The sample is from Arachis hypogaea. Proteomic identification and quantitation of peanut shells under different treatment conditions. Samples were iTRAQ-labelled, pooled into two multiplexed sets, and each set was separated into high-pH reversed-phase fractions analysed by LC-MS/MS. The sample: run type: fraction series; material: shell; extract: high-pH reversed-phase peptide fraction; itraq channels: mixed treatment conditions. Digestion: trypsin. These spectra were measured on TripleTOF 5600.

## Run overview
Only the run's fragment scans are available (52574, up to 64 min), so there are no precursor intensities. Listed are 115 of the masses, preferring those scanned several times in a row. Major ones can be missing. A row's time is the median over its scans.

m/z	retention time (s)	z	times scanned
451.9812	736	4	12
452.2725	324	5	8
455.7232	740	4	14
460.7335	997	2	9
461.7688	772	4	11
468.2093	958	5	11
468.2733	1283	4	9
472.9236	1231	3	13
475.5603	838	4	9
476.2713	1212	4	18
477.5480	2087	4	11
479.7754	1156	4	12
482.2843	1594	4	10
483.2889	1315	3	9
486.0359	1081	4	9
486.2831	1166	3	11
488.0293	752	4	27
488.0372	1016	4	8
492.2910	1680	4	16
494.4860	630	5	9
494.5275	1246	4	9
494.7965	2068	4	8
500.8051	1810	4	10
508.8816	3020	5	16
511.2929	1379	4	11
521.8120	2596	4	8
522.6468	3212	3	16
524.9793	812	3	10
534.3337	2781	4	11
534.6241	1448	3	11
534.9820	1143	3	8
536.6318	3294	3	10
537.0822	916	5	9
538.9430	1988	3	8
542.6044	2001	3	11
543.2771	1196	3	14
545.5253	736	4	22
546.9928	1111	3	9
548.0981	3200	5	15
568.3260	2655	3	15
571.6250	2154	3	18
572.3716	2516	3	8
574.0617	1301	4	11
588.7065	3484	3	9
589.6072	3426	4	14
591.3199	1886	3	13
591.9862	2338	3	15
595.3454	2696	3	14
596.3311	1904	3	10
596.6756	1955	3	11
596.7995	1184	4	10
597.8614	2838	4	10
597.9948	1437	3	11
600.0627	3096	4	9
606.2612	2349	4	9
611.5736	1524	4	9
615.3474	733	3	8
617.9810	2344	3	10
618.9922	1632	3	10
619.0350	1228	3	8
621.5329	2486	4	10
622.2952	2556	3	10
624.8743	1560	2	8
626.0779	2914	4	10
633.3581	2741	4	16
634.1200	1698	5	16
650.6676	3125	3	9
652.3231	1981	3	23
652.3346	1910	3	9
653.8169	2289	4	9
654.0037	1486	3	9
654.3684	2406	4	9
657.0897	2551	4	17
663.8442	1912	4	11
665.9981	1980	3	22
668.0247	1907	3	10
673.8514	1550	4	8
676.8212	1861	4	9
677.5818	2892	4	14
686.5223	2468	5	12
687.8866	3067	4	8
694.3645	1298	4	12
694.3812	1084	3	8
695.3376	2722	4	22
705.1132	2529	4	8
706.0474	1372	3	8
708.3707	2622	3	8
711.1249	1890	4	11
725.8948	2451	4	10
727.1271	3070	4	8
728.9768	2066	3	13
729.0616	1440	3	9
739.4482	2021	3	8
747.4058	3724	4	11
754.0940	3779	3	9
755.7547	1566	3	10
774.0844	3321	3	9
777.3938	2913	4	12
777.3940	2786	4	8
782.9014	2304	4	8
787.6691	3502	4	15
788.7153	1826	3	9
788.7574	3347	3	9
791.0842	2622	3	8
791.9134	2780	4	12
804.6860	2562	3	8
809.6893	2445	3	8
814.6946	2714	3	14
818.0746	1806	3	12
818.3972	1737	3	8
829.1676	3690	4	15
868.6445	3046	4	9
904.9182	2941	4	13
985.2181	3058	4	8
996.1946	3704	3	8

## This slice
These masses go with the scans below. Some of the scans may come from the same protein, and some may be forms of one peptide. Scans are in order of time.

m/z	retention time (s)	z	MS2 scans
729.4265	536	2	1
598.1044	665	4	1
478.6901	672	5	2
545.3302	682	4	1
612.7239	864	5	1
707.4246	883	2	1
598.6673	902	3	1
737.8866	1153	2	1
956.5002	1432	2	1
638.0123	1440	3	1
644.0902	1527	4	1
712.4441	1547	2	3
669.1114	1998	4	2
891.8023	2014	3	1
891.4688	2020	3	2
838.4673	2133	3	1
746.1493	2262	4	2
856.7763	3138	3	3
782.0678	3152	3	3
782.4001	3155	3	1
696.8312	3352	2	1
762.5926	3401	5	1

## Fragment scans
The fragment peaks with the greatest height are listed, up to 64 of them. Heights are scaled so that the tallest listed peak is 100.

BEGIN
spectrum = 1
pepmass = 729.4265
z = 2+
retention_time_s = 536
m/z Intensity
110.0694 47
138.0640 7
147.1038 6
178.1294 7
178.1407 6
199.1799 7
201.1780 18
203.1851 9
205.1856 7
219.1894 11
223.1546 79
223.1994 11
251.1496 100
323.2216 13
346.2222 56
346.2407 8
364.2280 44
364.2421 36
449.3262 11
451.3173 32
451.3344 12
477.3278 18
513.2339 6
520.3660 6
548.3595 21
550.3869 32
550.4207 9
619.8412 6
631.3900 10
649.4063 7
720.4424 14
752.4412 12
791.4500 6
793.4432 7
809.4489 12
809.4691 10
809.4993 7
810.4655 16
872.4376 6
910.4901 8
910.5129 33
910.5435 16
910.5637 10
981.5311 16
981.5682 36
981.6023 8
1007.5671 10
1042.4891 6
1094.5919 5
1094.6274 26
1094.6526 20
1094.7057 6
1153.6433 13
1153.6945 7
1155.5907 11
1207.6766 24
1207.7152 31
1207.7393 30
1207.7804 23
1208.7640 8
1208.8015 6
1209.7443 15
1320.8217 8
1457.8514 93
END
Peptide matches: {"HIIIATGSDVK[+304.2054]": "99%"}
Explained peaks:
mz,ion
251.1496,b2
223.1546,a2
346.2222,b3-H2O
110.0694,immonium H
364.2280,b3
981.5682,y7
910.5129,y6
451.3173,y1
550.3869,y2
1207.7152,y9
1094.6274,y8
548.3595,b5
477.3278,b4
720.4424,precursor-H2O 2+
752.4412,y4
449.3262,a4
1007.5671,b10
809.4691,y5
631.3900,b6-H2O
1320.8217,y10
649.4063,b6
793.4432,b8
791.4500,y5-H2O

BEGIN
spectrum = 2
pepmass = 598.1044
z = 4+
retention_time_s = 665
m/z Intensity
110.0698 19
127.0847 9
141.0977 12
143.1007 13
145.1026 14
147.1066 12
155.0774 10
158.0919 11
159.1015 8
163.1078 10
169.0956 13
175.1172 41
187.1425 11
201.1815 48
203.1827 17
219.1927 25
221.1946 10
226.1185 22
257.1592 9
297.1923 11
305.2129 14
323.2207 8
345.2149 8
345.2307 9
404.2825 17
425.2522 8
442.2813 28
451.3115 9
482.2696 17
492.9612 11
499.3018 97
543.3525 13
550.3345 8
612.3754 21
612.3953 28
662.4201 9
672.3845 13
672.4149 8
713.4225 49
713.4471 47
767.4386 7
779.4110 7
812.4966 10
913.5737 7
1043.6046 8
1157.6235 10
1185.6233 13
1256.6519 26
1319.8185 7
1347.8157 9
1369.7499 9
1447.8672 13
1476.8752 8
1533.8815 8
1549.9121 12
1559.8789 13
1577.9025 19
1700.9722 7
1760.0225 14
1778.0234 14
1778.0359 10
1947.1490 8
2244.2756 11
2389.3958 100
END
Peptide matches: {"[+304.2054]-VREPK[+304.2054]EETVTLGPAVR": "99%"}
Explained peaks:
mz,ion
2389.3958,precursor
499.3018,y5
713.4225,y7
175.1172,y1
442.2813,y4
226.1185,int(GPA)
612.3754,y6
1577.9025,b8
404.2825,b1
482.2696,y5-NH3
1778.0234,b10
305.2129,tag ion
1760.0225,b10-H2O
543.3525,b2-NH3
1559.8789,b8-H2O
1549.9121,a8
492.9612,b7 3+
158.0919,y1-NH3
812.4966,y8
1347.8157,b6
345.2307,y3
257.1592,y2-NH3
345.2149,b3 2+
1476.8752,b7
425.2522,y4-NH3
1700.9722,y13
1319.8185,a6

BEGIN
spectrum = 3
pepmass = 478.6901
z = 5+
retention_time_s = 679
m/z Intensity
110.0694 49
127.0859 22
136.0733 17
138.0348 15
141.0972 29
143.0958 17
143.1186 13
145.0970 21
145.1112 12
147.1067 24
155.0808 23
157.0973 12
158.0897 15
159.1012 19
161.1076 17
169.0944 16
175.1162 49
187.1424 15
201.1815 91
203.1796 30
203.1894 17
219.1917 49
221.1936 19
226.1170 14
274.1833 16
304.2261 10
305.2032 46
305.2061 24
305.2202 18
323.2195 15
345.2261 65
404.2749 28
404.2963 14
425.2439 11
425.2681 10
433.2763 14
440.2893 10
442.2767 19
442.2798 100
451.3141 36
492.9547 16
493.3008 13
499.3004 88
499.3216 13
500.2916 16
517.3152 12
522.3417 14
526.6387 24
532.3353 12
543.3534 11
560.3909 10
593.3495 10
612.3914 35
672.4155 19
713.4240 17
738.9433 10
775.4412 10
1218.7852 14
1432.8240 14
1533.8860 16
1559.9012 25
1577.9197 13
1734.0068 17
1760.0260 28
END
Same neutral mass as scan 2, at another charge and at about the same time. Shared peaks include scan 2's b1, b7 3+, b8, y1, y3, y4, y5 and y7.
Peptide matches: {"[+304.2054]-VREPK[+304.2054]EETVTLGPAVR": "99%"}
Explained peaks:
mz,ion
499.3004,y5
345.2261,y3
175.1162,y1
612.3914,y6
1760.0260,b10-H2O
404.2749,b1
1559.9012,b8-H2O
526.6387,b8 3+
442.2767,y4
713.4240,y7
274.1833,y2
492.9547,b7 3+
158.0897,y1-NH3
1218.7852,b5
1577.9197,b8
425.2439,y4-NH3
543.3534,b2-NH3
738.9433,b7 2+
593.3495,b10 3+
560.3909,b2

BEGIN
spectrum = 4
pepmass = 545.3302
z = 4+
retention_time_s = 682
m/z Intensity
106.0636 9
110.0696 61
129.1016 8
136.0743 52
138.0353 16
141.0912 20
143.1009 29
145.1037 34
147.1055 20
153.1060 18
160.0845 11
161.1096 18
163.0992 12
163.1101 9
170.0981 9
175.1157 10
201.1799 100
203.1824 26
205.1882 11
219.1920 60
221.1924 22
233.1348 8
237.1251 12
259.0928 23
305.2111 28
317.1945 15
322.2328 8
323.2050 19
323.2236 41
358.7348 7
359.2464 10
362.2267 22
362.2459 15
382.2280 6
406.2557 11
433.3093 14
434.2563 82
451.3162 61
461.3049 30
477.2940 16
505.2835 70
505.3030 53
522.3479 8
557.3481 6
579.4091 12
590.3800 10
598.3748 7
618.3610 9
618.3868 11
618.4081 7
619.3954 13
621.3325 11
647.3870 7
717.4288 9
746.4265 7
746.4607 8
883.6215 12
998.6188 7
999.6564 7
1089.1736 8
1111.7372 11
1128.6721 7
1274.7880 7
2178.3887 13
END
Peptide matches: {"[+304.2054]-EAIQGTYIDK[+304.2054]K[+304.2054]": "99%"}
Explained peaks:
mz,ion
434.2563,b1
505.2835,b2
451.3162,y1
136.0743,immonium Y
305.2111,tag ion
477.2940,a2
433.3093,y1-H2O
883.6215,y2
406.2557,a1
1111.7372,y4
618.3868,b3
590.3800,a3
746.4265,b4
1274.7880,y5

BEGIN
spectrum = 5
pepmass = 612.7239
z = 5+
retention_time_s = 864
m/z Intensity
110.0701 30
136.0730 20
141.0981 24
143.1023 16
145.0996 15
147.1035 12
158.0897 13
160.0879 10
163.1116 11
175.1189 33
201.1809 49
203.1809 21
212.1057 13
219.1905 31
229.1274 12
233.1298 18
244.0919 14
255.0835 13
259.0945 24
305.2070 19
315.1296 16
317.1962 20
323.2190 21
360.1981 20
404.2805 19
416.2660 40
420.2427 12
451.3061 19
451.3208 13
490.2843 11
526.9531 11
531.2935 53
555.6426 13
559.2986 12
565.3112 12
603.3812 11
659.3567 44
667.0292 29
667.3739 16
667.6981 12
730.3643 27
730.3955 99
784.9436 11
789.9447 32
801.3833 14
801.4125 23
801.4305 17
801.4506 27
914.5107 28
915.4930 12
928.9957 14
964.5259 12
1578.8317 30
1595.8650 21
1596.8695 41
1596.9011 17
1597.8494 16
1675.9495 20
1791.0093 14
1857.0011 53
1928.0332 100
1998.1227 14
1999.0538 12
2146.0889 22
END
Peptide matches: {"[+304.2054]-VK[+304.2054]ADRDESSPYAAM[+15.9949]LAAQDVAAR": "99%"}
Explained peaks:
mz,ion
1928.0332,b12
730.3955,y7
1857.0011,b11
531.2935,y5
659.3567,y6
1596.8695,b9
416.2660,y4
175.1189,y1
789.9447,b9-H2O 2+
667.0292,b13 3+
914.5107,y9
801.4125,y8
2146.0889,b14
317.1962,y3
136.0730,immonium Y
1675.9495,b10-H2O
404.2805,b1
315.1296,int(AQD)
928.9957,b11 2+
244.0919,int(QD)
158.0897,y1-NH3
1999.0538,b13
964.5259,b12 2+
229.1274,y2-NH3
565.3112,b10 3+

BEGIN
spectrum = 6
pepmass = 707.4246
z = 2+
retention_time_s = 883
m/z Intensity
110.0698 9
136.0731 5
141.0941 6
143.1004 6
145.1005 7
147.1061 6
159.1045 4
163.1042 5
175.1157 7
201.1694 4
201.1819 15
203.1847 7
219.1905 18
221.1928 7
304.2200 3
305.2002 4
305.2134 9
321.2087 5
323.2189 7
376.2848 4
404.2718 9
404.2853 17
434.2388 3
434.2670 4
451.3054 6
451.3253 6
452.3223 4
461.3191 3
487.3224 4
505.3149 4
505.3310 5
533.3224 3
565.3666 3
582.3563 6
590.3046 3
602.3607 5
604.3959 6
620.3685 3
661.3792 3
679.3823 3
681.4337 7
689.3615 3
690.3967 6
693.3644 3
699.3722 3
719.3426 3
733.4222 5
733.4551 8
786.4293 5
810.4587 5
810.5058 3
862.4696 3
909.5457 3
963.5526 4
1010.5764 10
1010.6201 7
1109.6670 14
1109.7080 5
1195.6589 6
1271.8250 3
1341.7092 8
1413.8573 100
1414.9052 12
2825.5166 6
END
Peptide matches: {"[+304.2054]-VTVEVMK[+304.2054]": "99%"}
Explained peaks:
mz,ion
1413.8573,precursor
404.2853,b1
1010.5764,y6
305.2134,tag ion
681.4337,y3
451.3253,y1
582.3563,y2
604.3959,b3
505.3310,b2
810.4587,y4
376.2848,a1
487.3224,b2-H2O
963.5526,b6
909.5457,y5

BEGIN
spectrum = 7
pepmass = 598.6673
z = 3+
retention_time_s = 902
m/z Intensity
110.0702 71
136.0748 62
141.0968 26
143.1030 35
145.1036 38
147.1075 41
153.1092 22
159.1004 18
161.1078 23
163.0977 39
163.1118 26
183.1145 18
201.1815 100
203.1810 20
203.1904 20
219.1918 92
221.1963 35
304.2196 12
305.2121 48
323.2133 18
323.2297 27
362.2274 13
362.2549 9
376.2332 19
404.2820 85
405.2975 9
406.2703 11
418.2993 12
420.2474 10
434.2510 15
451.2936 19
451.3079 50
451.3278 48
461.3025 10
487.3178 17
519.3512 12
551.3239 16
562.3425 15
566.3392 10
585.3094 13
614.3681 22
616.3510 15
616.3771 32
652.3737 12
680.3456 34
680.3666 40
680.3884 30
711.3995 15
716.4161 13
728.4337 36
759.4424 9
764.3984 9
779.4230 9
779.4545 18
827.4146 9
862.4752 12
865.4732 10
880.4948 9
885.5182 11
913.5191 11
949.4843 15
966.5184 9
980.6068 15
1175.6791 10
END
Peptide matches: {"[+304.2054]-VM[+15.9949]EVTSVNYK[+304.2054]": "98%"}
Explained peaks:
mz,ion
404.2820,b1
136.0748,immonium Y
451.3278,y1
680.3666,b3
728.4337,y3
551.3239,b2
711.3995,y3-NH3
652.3737,a3
862.4752,b5-H2O
880.4948,b5

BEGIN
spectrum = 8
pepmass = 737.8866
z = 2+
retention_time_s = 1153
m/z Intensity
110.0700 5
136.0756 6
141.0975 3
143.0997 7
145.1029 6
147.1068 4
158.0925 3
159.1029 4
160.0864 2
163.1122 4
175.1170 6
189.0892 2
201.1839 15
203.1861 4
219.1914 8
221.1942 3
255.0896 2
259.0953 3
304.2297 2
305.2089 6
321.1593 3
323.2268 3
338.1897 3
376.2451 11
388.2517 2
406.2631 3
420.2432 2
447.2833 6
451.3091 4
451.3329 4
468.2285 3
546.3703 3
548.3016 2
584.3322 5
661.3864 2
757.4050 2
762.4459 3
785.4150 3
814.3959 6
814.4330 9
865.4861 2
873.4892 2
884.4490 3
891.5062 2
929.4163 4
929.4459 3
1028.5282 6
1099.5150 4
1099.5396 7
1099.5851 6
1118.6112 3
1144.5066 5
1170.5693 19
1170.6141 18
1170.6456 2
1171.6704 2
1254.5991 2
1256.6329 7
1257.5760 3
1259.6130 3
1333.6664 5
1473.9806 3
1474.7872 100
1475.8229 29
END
Peptide matches: {"[+304.2054]-AAVDTEVFYR": "90%"}
Explained peaks:
mz,ion
376.2451,b1
1099.5396,y9
305.2089,tag ion
814.3959,y6
175.1170,y1
136.0756,immonium Y
447.2833,b2
468.2285,y3-NH3
321.1593,y2-NH3
158.0925,y1-NH3
929.4459,y7
661.3864,b4

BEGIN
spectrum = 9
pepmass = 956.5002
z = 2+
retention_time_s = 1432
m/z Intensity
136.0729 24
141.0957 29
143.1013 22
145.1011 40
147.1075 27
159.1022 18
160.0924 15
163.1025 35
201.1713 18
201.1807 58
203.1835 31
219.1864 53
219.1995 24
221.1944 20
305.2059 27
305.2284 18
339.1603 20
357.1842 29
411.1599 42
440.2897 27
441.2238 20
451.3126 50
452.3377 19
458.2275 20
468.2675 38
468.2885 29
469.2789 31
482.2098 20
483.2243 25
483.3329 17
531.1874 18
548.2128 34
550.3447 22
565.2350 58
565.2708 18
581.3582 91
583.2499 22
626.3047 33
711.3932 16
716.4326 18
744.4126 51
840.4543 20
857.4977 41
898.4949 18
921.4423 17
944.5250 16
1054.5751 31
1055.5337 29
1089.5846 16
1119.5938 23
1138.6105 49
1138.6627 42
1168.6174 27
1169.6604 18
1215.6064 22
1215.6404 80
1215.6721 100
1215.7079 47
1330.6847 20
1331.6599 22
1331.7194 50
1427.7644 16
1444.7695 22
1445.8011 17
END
Peptide matches: {"[+304.2054]-YIYISQEEMK[+304.2054]": "99%"}
Explained peaks:
mz,ion
581.3582,b2
744.4126,b3
451.3126,y1
857.4977,b4
468.2675,b1
1054.5751,b6-H2O
1055.5337,y6
440.2897,a1
1168.6174,y7
136.0729,immonium Y
1331.6599,y8
1444.7695,y9
840.4543,y4
1330.6847,b8
716.4326,a3
1427.7644,y9-NH3
944.5250,b5
711.3932,y3

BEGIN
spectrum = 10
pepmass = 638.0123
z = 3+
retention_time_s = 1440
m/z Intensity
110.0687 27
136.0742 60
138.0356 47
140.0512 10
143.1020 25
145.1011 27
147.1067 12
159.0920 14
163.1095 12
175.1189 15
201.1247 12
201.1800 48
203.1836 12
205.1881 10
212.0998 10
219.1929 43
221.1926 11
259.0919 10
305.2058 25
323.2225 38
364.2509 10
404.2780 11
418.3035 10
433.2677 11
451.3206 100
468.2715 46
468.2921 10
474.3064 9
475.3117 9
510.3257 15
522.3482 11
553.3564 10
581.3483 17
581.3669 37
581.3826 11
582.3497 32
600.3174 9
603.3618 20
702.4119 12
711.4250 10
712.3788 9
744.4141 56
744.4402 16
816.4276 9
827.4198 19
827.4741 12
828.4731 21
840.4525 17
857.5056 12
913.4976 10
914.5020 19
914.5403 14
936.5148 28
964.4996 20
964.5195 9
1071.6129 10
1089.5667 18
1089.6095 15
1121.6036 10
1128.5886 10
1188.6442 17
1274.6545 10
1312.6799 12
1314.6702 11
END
The same neutral mass as scan 9, at another charge and at about the same time. Recurring here: that scan's b1, b2, b3, b4, y1 and y4.
Peptide matches: {"[+304.2054]-YIYISQEEMK[+304.2054]": "99%"}
Explained peaks:
mz,ion
451.3206,y1
136.0742,immonium Y
744.4141,b3
468.2715,b1
581.3669,b2
582.3497,y2
840.4525,y4
1312.6799,b8-H2O
857.5056,b4
1314.6702,y8-NH3
553.3564,a2

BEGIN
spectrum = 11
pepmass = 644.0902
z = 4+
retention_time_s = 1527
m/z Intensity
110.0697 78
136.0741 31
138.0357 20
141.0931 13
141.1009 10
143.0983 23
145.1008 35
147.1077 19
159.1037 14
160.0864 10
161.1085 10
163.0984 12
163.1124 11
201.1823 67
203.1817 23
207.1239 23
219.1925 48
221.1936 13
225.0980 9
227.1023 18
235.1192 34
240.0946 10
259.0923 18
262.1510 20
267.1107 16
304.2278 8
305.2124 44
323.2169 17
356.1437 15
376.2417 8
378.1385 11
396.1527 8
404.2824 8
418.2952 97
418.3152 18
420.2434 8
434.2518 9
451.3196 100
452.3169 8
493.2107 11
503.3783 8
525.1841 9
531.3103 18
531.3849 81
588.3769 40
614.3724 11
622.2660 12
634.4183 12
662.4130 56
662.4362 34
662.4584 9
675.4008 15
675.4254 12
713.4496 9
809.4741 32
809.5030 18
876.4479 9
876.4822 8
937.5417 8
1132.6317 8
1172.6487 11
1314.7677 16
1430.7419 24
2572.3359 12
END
Peptide matches: {"[+304.2054]-LLMFPHEEEPEELSHK[+304.2054]": "99%"}
Explained peaks:
mz,ion
451.3196,y1
418.2952,b1
531.3849,b2
110.0697,immonium H
662.4130,b3
305.2124,tag ion
588.3769,y2
1430.7419,b9
809.5030,b4
675.4008,y3
356.1437,int(EEP)
634.4183,a3
1172.6487,b7
503.3783,a2
396.1527,int(HEE)

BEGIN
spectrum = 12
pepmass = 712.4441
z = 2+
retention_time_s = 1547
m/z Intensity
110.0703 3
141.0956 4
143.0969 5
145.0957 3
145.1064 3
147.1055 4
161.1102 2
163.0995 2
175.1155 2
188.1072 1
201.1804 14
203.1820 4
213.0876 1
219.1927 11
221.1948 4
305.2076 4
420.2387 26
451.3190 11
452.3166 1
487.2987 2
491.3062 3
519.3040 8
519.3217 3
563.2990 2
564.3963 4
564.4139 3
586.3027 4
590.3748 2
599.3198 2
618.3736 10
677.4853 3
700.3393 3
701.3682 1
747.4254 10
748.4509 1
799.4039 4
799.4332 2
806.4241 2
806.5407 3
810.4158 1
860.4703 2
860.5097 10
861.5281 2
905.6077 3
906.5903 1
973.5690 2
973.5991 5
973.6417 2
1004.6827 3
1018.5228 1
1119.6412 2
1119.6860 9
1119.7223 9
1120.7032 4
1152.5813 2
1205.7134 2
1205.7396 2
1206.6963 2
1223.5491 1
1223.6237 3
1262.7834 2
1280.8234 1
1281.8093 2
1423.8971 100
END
Peptide matches: {"[+304.2054]-DVVELLK[+304.2054]": "99%"}
Explained peaks:
mz,ion
1423.8971,precursor
420.2387,b1
451.3190,y1
747.4254,b4
860.5097,b5
618.3736,b3
519.3040,b2
973.5991,b6
564.3963,y2
806.5407,y4
491.3062,a2
1004.6827,y6
677.4853,y3
905.6077,y5
590.3748,a3

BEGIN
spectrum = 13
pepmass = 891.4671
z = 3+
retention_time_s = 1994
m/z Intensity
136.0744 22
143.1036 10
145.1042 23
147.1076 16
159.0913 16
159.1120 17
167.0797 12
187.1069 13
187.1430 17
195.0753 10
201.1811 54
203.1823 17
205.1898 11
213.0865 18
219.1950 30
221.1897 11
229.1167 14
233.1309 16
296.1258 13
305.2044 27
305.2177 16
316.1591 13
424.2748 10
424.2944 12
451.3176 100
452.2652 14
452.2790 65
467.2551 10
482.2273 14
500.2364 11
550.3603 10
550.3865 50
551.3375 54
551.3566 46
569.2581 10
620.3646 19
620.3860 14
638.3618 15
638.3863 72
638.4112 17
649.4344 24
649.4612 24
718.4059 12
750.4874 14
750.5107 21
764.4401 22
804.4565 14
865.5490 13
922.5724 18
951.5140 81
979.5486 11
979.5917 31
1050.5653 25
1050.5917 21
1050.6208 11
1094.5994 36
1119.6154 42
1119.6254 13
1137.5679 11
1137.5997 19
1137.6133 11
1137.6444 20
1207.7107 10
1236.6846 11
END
Peptide matches: {"[+304.2054]-FVSPSEVSVETLDGGNTVVK[+304.2054]": "99%"}
Explained peaks:
mz,ion
451.3176,y1
951.5140,b6
638.3863,b3
452.2790,b1
550.3865,y2
551.3566,b2
1119.6154,b8-H2O
1050.5653,b7
649.4612,y3
750.5107,y4
620.3646,b3-H2O
159.1120,int(VS-CO)
804.4565,b5-H2O
187.1069,int(VS)
424.2944,a1
1137.6133,b8
500.2364,int(PSEVS)
1236.6846,b9

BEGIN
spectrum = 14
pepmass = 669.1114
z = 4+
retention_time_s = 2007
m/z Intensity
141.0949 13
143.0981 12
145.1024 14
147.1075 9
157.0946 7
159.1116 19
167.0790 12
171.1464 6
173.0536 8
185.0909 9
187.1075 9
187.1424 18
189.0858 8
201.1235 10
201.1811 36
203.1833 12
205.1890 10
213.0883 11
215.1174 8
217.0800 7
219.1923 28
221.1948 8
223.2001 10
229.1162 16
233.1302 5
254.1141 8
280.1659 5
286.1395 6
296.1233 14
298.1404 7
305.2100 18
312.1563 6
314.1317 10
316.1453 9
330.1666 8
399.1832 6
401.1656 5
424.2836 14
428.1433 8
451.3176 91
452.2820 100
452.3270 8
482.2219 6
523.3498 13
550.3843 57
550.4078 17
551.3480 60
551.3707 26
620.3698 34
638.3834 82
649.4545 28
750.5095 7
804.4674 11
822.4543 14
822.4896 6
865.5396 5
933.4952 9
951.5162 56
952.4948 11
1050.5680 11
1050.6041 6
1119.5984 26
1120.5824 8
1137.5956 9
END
Peptide matches: {"[+304.2054]-FVSPSEVSVETLDGGNTVVK[+304.2054] isolated at M+1": "45%", "[+304.2054]-FVSPSEVSVETLDGGN[+0.9840]TVVK[+304.2054]": "40%", "something else": "15%"}
Explained peaks, assuming the first:
mz,ion
452.2820,b1
451.3176,y1
638.3834,b3
551.3480,b2
550.3843,y2
951.5162,b6
620.3698,b3-H2O
649.4545,y3
1119.5984,b8-H2O
159.1116,int(VS-CO)
305.2100,tag ion
229.1162,int(EV)
822.4543,b5
424.2836,a1
296.1233,int(PSE-H2O)
523.3498,a2
1050.5680,b7
804.4674,b5-H2O
314.1317,int(PSE)
201.1235,int(TV)
185.0909,int(SP)
933.4952,b6-H2O
1137.5956,b8
187.1075,int(VS)
330.1666,int(VET)
189.0858,int(SE-CO)
173.0536,int(DG)
217.0800,int(SE)
750.5095,y4
286.1395,int(LDG)
312.1563,int(VET-H2O)
401.1656,int(SPSE)

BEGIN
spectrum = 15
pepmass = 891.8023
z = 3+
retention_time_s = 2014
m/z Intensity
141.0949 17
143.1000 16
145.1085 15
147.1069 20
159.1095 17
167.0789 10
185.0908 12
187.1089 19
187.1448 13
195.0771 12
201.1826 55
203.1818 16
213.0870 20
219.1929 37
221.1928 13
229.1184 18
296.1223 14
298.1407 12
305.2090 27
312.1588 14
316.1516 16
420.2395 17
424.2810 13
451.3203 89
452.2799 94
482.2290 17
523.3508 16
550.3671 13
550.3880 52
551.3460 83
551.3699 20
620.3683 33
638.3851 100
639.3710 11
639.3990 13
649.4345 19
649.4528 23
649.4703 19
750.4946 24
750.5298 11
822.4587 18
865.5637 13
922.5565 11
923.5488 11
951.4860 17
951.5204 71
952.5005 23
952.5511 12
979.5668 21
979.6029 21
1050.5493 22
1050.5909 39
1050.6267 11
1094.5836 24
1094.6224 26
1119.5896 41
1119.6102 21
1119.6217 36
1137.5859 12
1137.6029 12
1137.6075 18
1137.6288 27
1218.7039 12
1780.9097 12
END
Compared with scan 13, this peptide measures about 1.01 Da heavier. Recurring here: that scan's b2, b3, b6, b8, y1, y2, y3 and y4.
Peptide matches: {"[+304.2054]-FVSPSEVSVETLDGGN[+0.9840]TVVK[+304.2054]": "95%"}
Explained peaks:
mz,ion
638.3851,b3
452.2799,b1
451.3203,y1
551.3460,b2
951.5204,b6
550.3880,y2
1119.5896,b8-H2O
1050.5909,b7
620.3683,b3-H2O
1094.5836,y8
750.4946,y4
649.4528,y3
979.5668,y7
187.1089,int(VS)
822.4587,b5
229.1184,int(EV)
1137.6075,b8
316.1516,int(SEV)
523.3508,a2
424.2810,a1
298.1407,int(SEV-H2O)
185.0908,int(SP)
922.5565,y6

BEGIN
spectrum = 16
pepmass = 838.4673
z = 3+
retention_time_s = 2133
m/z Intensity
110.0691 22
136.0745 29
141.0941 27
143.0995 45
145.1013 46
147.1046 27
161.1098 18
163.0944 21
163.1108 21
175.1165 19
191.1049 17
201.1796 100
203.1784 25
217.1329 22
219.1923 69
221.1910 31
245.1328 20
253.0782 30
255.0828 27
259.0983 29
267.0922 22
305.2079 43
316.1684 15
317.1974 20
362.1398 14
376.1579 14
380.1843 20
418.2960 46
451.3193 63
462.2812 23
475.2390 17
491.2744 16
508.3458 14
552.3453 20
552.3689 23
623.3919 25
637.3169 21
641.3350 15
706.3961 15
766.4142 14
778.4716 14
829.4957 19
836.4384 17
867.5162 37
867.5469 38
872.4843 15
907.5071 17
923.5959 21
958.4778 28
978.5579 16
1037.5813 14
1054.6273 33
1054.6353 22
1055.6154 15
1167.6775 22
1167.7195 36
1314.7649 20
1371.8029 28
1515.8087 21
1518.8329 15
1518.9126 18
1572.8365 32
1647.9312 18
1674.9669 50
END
Peptide matches: {"[+304.2054]-K[+304.2054]GEMLFGFQPFATK[+304.2054]": "99%"}
Explained peaks:
mz,ion
451.3193,y1
867.5162,y5
1167.7195,b5
1054.6273,b4
1572.8365,y11-H2O
1371.8029,b7
623.3919,y3
552.3689,y2
1314.7649,b6
978.5579,y6-NH3
872.4843,b10 2+
1518.8329,b8
1037.5813,b4-NH3

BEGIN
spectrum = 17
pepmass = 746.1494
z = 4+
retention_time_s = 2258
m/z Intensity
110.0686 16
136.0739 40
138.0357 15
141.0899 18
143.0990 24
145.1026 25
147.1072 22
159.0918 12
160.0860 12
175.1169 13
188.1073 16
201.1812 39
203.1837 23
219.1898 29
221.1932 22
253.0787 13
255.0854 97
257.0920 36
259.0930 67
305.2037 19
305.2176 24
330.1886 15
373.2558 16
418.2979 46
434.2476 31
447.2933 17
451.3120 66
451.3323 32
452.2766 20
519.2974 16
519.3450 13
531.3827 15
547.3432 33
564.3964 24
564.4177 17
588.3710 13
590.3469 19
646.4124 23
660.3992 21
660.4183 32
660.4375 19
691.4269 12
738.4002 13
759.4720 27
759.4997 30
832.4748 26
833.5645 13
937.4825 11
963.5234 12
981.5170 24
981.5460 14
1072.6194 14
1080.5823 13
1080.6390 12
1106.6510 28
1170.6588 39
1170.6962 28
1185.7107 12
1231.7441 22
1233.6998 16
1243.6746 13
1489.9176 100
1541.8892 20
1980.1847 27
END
Peptide matches: {"[+304.2054]-FATNVSGVYAIGDVIPGPM[+15.9949]LAHK[+304.2054]": "90%"}
Explained peaks:
mz,ion
451.3120,y1
136.0739,immonium Y
1170.6588,y8
1106.6510,y8-CH4SO
981.5170,b7
452.2766,b1
110.0686,immonium H
1080.5823,b8
738.4002,b4
588.3710,y2
963.5234,b7-H2O

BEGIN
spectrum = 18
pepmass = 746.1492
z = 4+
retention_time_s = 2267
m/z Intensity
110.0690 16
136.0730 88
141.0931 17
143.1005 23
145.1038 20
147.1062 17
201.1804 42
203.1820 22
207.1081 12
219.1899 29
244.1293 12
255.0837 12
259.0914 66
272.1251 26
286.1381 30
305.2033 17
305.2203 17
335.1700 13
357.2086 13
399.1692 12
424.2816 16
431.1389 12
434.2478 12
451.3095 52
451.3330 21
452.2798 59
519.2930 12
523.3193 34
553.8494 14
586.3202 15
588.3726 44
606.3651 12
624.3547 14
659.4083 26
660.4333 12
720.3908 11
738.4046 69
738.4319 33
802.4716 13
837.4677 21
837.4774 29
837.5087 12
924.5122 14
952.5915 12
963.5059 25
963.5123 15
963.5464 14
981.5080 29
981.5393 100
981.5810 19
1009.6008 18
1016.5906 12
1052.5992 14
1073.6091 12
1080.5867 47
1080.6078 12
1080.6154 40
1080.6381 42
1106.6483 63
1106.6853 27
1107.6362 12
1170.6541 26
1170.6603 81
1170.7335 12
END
The same precursor as scan 17 and at about the same time. The peaks in common include that scan's b1, b4, b7, y1, y2 and y8.
Peptide matches: {"[+304.2054]-FATNVSGVYAIGDVIPGPM[+15.9949]LAHK[+304.2054]": "99%"}
Explained peaks:
mz,ion
981.5393,b7
136.0730,immonium Y
1170.6603,y8
738.4046,b4
452.2798,b1
451.3095,y1
588.3726,y2
523.3193,b2
286.1381,int(IGD)
837.4774,b5
1170.6541,y20-H2O 2+
272.1251,int(GDV)
659.4083,y3
110.0690,immonium H
424.2816,a1
963.5123,b7-H2O
1052.5992,a8
624.3547,b3
924.5122,b6
606.3651,b3-H2O
1080.6078,b8
244.1293,int(VSG)
952.5915,y6-CH4SO
1073.6091,y7
1016.5906,y6
399.1692,int(PGPM[+15.9949])
720.3908,b4-H2O

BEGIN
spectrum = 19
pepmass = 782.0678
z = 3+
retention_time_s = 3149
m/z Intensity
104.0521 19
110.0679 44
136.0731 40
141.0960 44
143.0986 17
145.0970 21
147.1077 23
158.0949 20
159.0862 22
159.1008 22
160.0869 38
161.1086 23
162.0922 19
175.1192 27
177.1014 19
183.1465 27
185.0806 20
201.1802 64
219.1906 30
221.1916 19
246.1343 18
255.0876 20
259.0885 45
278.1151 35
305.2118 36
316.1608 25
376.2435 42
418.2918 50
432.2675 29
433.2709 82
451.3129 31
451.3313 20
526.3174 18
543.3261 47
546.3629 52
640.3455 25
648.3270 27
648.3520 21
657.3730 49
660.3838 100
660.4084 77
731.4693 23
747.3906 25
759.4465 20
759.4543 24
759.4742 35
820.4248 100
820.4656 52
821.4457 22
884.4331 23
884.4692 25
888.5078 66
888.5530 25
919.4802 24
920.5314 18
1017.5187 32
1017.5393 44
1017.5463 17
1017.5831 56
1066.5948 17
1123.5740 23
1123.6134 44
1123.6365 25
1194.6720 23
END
Peptide matches: {"[+304.2054]-IFASFNDTFIHVTDLSGR": "90%"}
Explained peaks:
mz,ion
418.2918,b1
110.0679,immonium H
160.0869,y3 2+
305.2118,tag ion
175.1192,y1
648.3270,y6
316.1608,y6-NH3 2+
747.3906,y7
884.4692,y8
158.0949,y1-NH3

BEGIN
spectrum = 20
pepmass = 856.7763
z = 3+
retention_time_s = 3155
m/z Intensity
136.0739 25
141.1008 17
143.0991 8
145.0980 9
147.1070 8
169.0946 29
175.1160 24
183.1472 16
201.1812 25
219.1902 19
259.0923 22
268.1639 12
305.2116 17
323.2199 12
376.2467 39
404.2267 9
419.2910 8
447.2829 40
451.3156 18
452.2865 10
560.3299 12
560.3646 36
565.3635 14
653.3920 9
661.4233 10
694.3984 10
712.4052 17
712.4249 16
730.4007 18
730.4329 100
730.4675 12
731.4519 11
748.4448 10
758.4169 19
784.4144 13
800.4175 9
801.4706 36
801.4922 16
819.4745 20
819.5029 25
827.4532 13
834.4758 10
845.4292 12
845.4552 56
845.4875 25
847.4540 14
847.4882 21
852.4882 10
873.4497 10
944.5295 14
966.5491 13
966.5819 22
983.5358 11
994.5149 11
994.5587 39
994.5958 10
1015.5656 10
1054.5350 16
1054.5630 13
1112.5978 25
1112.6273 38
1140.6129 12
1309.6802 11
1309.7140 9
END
Peptide matches: {"[+304.2054]-FLEASMAYVSGNPIMSDK[+304.2054]": "90%"}
Explained peaks:
mz,ion
994.5587,y6
136.0739,immonium Y
451.3156,y1
305.2116,tag ion
565.3635,b2
1054.5630,b7
784.4144,y4
983.5358,b6
694.3984,b3
852.4882,b5
452.2865,b1
834.4758,b5-H2O

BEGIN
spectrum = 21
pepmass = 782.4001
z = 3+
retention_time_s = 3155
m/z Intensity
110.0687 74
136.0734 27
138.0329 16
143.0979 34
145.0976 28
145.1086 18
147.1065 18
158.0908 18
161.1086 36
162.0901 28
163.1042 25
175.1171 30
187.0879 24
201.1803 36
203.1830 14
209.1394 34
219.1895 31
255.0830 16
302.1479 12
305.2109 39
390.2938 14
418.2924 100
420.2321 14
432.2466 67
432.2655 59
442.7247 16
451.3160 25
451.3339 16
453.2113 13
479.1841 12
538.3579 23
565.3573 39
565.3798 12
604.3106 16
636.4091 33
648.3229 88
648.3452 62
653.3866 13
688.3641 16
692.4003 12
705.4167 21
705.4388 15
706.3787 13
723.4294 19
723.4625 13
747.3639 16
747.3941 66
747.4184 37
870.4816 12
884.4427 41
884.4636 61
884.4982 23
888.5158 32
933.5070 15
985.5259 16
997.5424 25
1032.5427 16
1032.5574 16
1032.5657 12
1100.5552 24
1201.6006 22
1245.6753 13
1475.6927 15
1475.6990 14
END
Against scan 19, the neutral mass is about 1.00 Da heavier. The peaks in common include scan 19's b1, y1, y6, y7 and y8.
Peptide matches: {"[+304.2054]-IFASFN[+0.9840]DTFIHVTDLSGR": "99%"}
Explained peaks:
mz,ion
418.2924,b1
648.3229,y6
110.0687,immonium H
432.2466,y4
747.3941,y7
884.4636,y8
305.2109,tag ion
565.3573,b2
636.4091,b3
175.1171,y1
997.5424,y9
1100.5552,b7
1201.6006,b8
705.4167,b4-H2O
723.4294,b4
158.0908,y1-NH3
442.7247,y8 2+
985.5259,b6
390.2938,a1
1475.6990,y13
453.2113,int(FASF)
1245.6753,y11
870.4816,b5
302.1479,y3-NH3

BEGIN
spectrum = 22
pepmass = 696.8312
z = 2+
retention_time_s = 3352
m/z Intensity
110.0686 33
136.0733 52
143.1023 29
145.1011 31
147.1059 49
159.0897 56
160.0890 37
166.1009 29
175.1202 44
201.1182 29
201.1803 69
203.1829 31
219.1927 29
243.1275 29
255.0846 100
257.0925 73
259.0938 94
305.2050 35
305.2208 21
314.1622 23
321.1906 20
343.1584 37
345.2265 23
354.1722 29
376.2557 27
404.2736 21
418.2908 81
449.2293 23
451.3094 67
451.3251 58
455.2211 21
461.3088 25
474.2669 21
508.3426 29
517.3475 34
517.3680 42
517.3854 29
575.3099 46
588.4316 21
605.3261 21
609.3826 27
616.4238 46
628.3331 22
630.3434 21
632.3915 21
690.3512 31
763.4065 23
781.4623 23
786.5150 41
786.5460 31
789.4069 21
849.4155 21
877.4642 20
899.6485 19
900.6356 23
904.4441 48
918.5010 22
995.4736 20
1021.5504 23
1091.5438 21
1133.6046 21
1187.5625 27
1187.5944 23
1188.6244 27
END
Peptide matches: not identified

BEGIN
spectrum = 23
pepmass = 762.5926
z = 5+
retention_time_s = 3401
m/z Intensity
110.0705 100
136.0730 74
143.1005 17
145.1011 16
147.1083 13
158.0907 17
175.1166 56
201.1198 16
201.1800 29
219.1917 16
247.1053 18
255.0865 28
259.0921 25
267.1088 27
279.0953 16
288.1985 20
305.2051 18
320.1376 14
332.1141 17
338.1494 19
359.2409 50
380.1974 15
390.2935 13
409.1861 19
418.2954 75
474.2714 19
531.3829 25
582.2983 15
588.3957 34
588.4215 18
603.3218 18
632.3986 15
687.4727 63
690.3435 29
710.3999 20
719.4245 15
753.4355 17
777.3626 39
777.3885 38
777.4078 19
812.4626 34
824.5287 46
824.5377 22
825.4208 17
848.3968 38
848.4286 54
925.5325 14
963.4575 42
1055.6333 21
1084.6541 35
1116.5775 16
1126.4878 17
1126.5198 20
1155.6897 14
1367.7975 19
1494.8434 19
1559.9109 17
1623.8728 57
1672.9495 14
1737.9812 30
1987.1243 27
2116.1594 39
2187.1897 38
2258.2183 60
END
Peptide matches: {"[+304.2054]-ILGVHIM[+15.9949]APNAGELIHEAAIALQYDASSEDIAR": "99%"}
Explained peaks:
mz,ion
110.0705,immonium H
418.2954,b1
136.0730,immonium Y
687.4727,b4
2258.2183,b19
1623.8728,b13
175.1166,y1
359.2409,y3
824.5287,b5
2116.1594,b17
777.3626,y7
848.3968,y8
2187.1897,b18
1084.6541,b7
588.3957,b3
690.3435,y6
267.1088,int(HE)
1987.1243,b16
531.3829,b2
710.3999,b11-H2O 2+
409.1861,int(HEAA)
474.2714,y4
1494.8434,b12
338.1494,int(HEA)
158.0907,y1-NH3
1126.4878,y10
719.4245,b11 2+
320.1376,int(HEA-H2O)
1155.6897,b8
925.5325,b15 2+

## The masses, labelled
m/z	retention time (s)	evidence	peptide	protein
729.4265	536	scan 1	HIIIATGSDVK[+304.2054]	Dihydrolipoyl dehydrogenase (A0A445AW73)
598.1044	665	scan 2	[+304.2054]-VREPK[+304.2054]EETVTLGPAVR	40S ribosomal protein S14 (A0A444YJM4)
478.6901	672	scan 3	[+304.2054]-VREPK[+304.2054]EETVTLGPAVR	40S ribosomal protein S14 (A0A444YJM4)
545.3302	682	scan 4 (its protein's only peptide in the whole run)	[+304.2054]-EAIQGTYIDK[+304.2054]K[+304.2054]	Small ribosomal subunit protein uS17 (A0A445DTK9) (rests on one peptide)
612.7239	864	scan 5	[+304.2054]-VK[+304.2054]ADRDESSPYAAM[+15.9949]LAAQDVAAR	40S ribosomal protein S14 (A0A444YJM4)
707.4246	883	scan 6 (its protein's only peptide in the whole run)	[+304.2054]-VTVEVMK[+304.2054]	Spermidine hydroxycinnamoyl transferase (A0A444YRC8) (rests on one peptide)
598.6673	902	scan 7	[+304.2054]-VM[+15.9949]EVTSVNYK[+304.2054]	Protein SIEVE ELEMENT OCCLUSION B (A0A444XQB3)
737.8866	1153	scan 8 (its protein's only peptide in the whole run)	[+304.2054]-AAVDTEVFYR	Uncharacterized protein (A0A445AAX1) (rests on one peptide)
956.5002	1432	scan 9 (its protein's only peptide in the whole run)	[+304.2054]-YIYISQEEMK[+304.2054]	DDRGK domain-containing protein 1 (A0A444Y5H7) (rests on one peptide)
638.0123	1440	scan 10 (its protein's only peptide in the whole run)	[+304.2054]-YIYISQEEMK[+304.2054]	DDRGK domain-containing protein 1 (A0A444Y5H7) (rests on one peptide)
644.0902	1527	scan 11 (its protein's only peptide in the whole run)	[+304.2054]-LLMFPHEEEPEELSHK[+304.2054]	Peptidase S59 domain-containing protein (A0A445C2N9) (rests on one peptide)
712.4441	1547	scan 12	[+304.2054]-DVVELLK[+304.2054]	Protein SIEVE ELEMENT OCCLUSION B (A0A444XQB3)
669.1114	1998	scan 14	[+304.2054]-FVSPSEVSVETLDGGNTVVK[+304.2054] isolated at M+1 (uncertain)	Dihydrolipoyl dehydrogenase (A0A445AW73)
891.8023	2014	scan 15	[+304.2054]-FVSPSEVSVETLDGGN[+0.9840]TVVK[+304.2054]	Dihydrolipoyl dehydrogenase (A0A445AW73)
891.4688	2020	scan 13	[+304.2054]-FVSPSEVSVETLDGGNTVVK[+304.2054]	Dihydrolipoyl dehydrogenase (A0A445AW73)
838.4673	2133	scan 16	[+304.2054]-K[+304.2054]GEMLFGFQPFATK[+304.2054]	Allene oxide synthase (A0A445CBQ5)
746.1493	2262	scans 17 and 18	[+304.2054]-FATNVSGVYAIGDVIPGPM[+15.9949]LAHK[+304.2054]	Dihydrolipoyl dehydrogenase (A0A445AW73)
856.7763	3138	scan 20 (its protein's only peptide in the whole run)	[+304.2054]-FLEASMAYVSGNPIMSDK[+304.2054]	PGR5-like protein (A0A445EQI1) (rests on one peptide)
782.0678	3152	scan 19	[+304.2054]-IFASFNDTFIHVTDLSGR	40S ribosomal protein S14 (A0A444YJM4)
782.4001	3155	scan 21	[+304.2054]-IFASFN[+0.9840]DTFIHVTDLSGR	40S ribosomal protein S14 (A0A444YJM4)
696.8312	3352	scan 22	no label	-
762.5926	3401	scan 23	[+304.2054]-ILGVHIM[+15.9949]APNAGELIHEAAIALQYDASSEDIAR	Dihydrolipoyl dehydrogenase (A0A445AW73)

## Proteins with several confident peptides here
- Scans 1, 13, 14, 15, 17, 18 and 23: 4 peptides of Dihydrolipoyl dehydrogenase (Ahy_B01g055422, A0A445AW73). These scans cover residues 159-178, 181-191, 344-366 and 451-483 of its 509 residues.
- Scans 2, 3, 5, 19 and 21: 3 peptides of 40S ribosomal protein S14 (Ahy_A03g010432, A0A444YJM4). These scans cover residues 6-21, 32-49 and 61-83 of its 150 residues.
- Scans 7 and 12: 2 peptides of Protein SIEVE ELEMENT OCCLUSION B (Ahy_B09g097957, A0A444XQB3). These scans cover residues 270-276 and 639-648 of its 656 residues.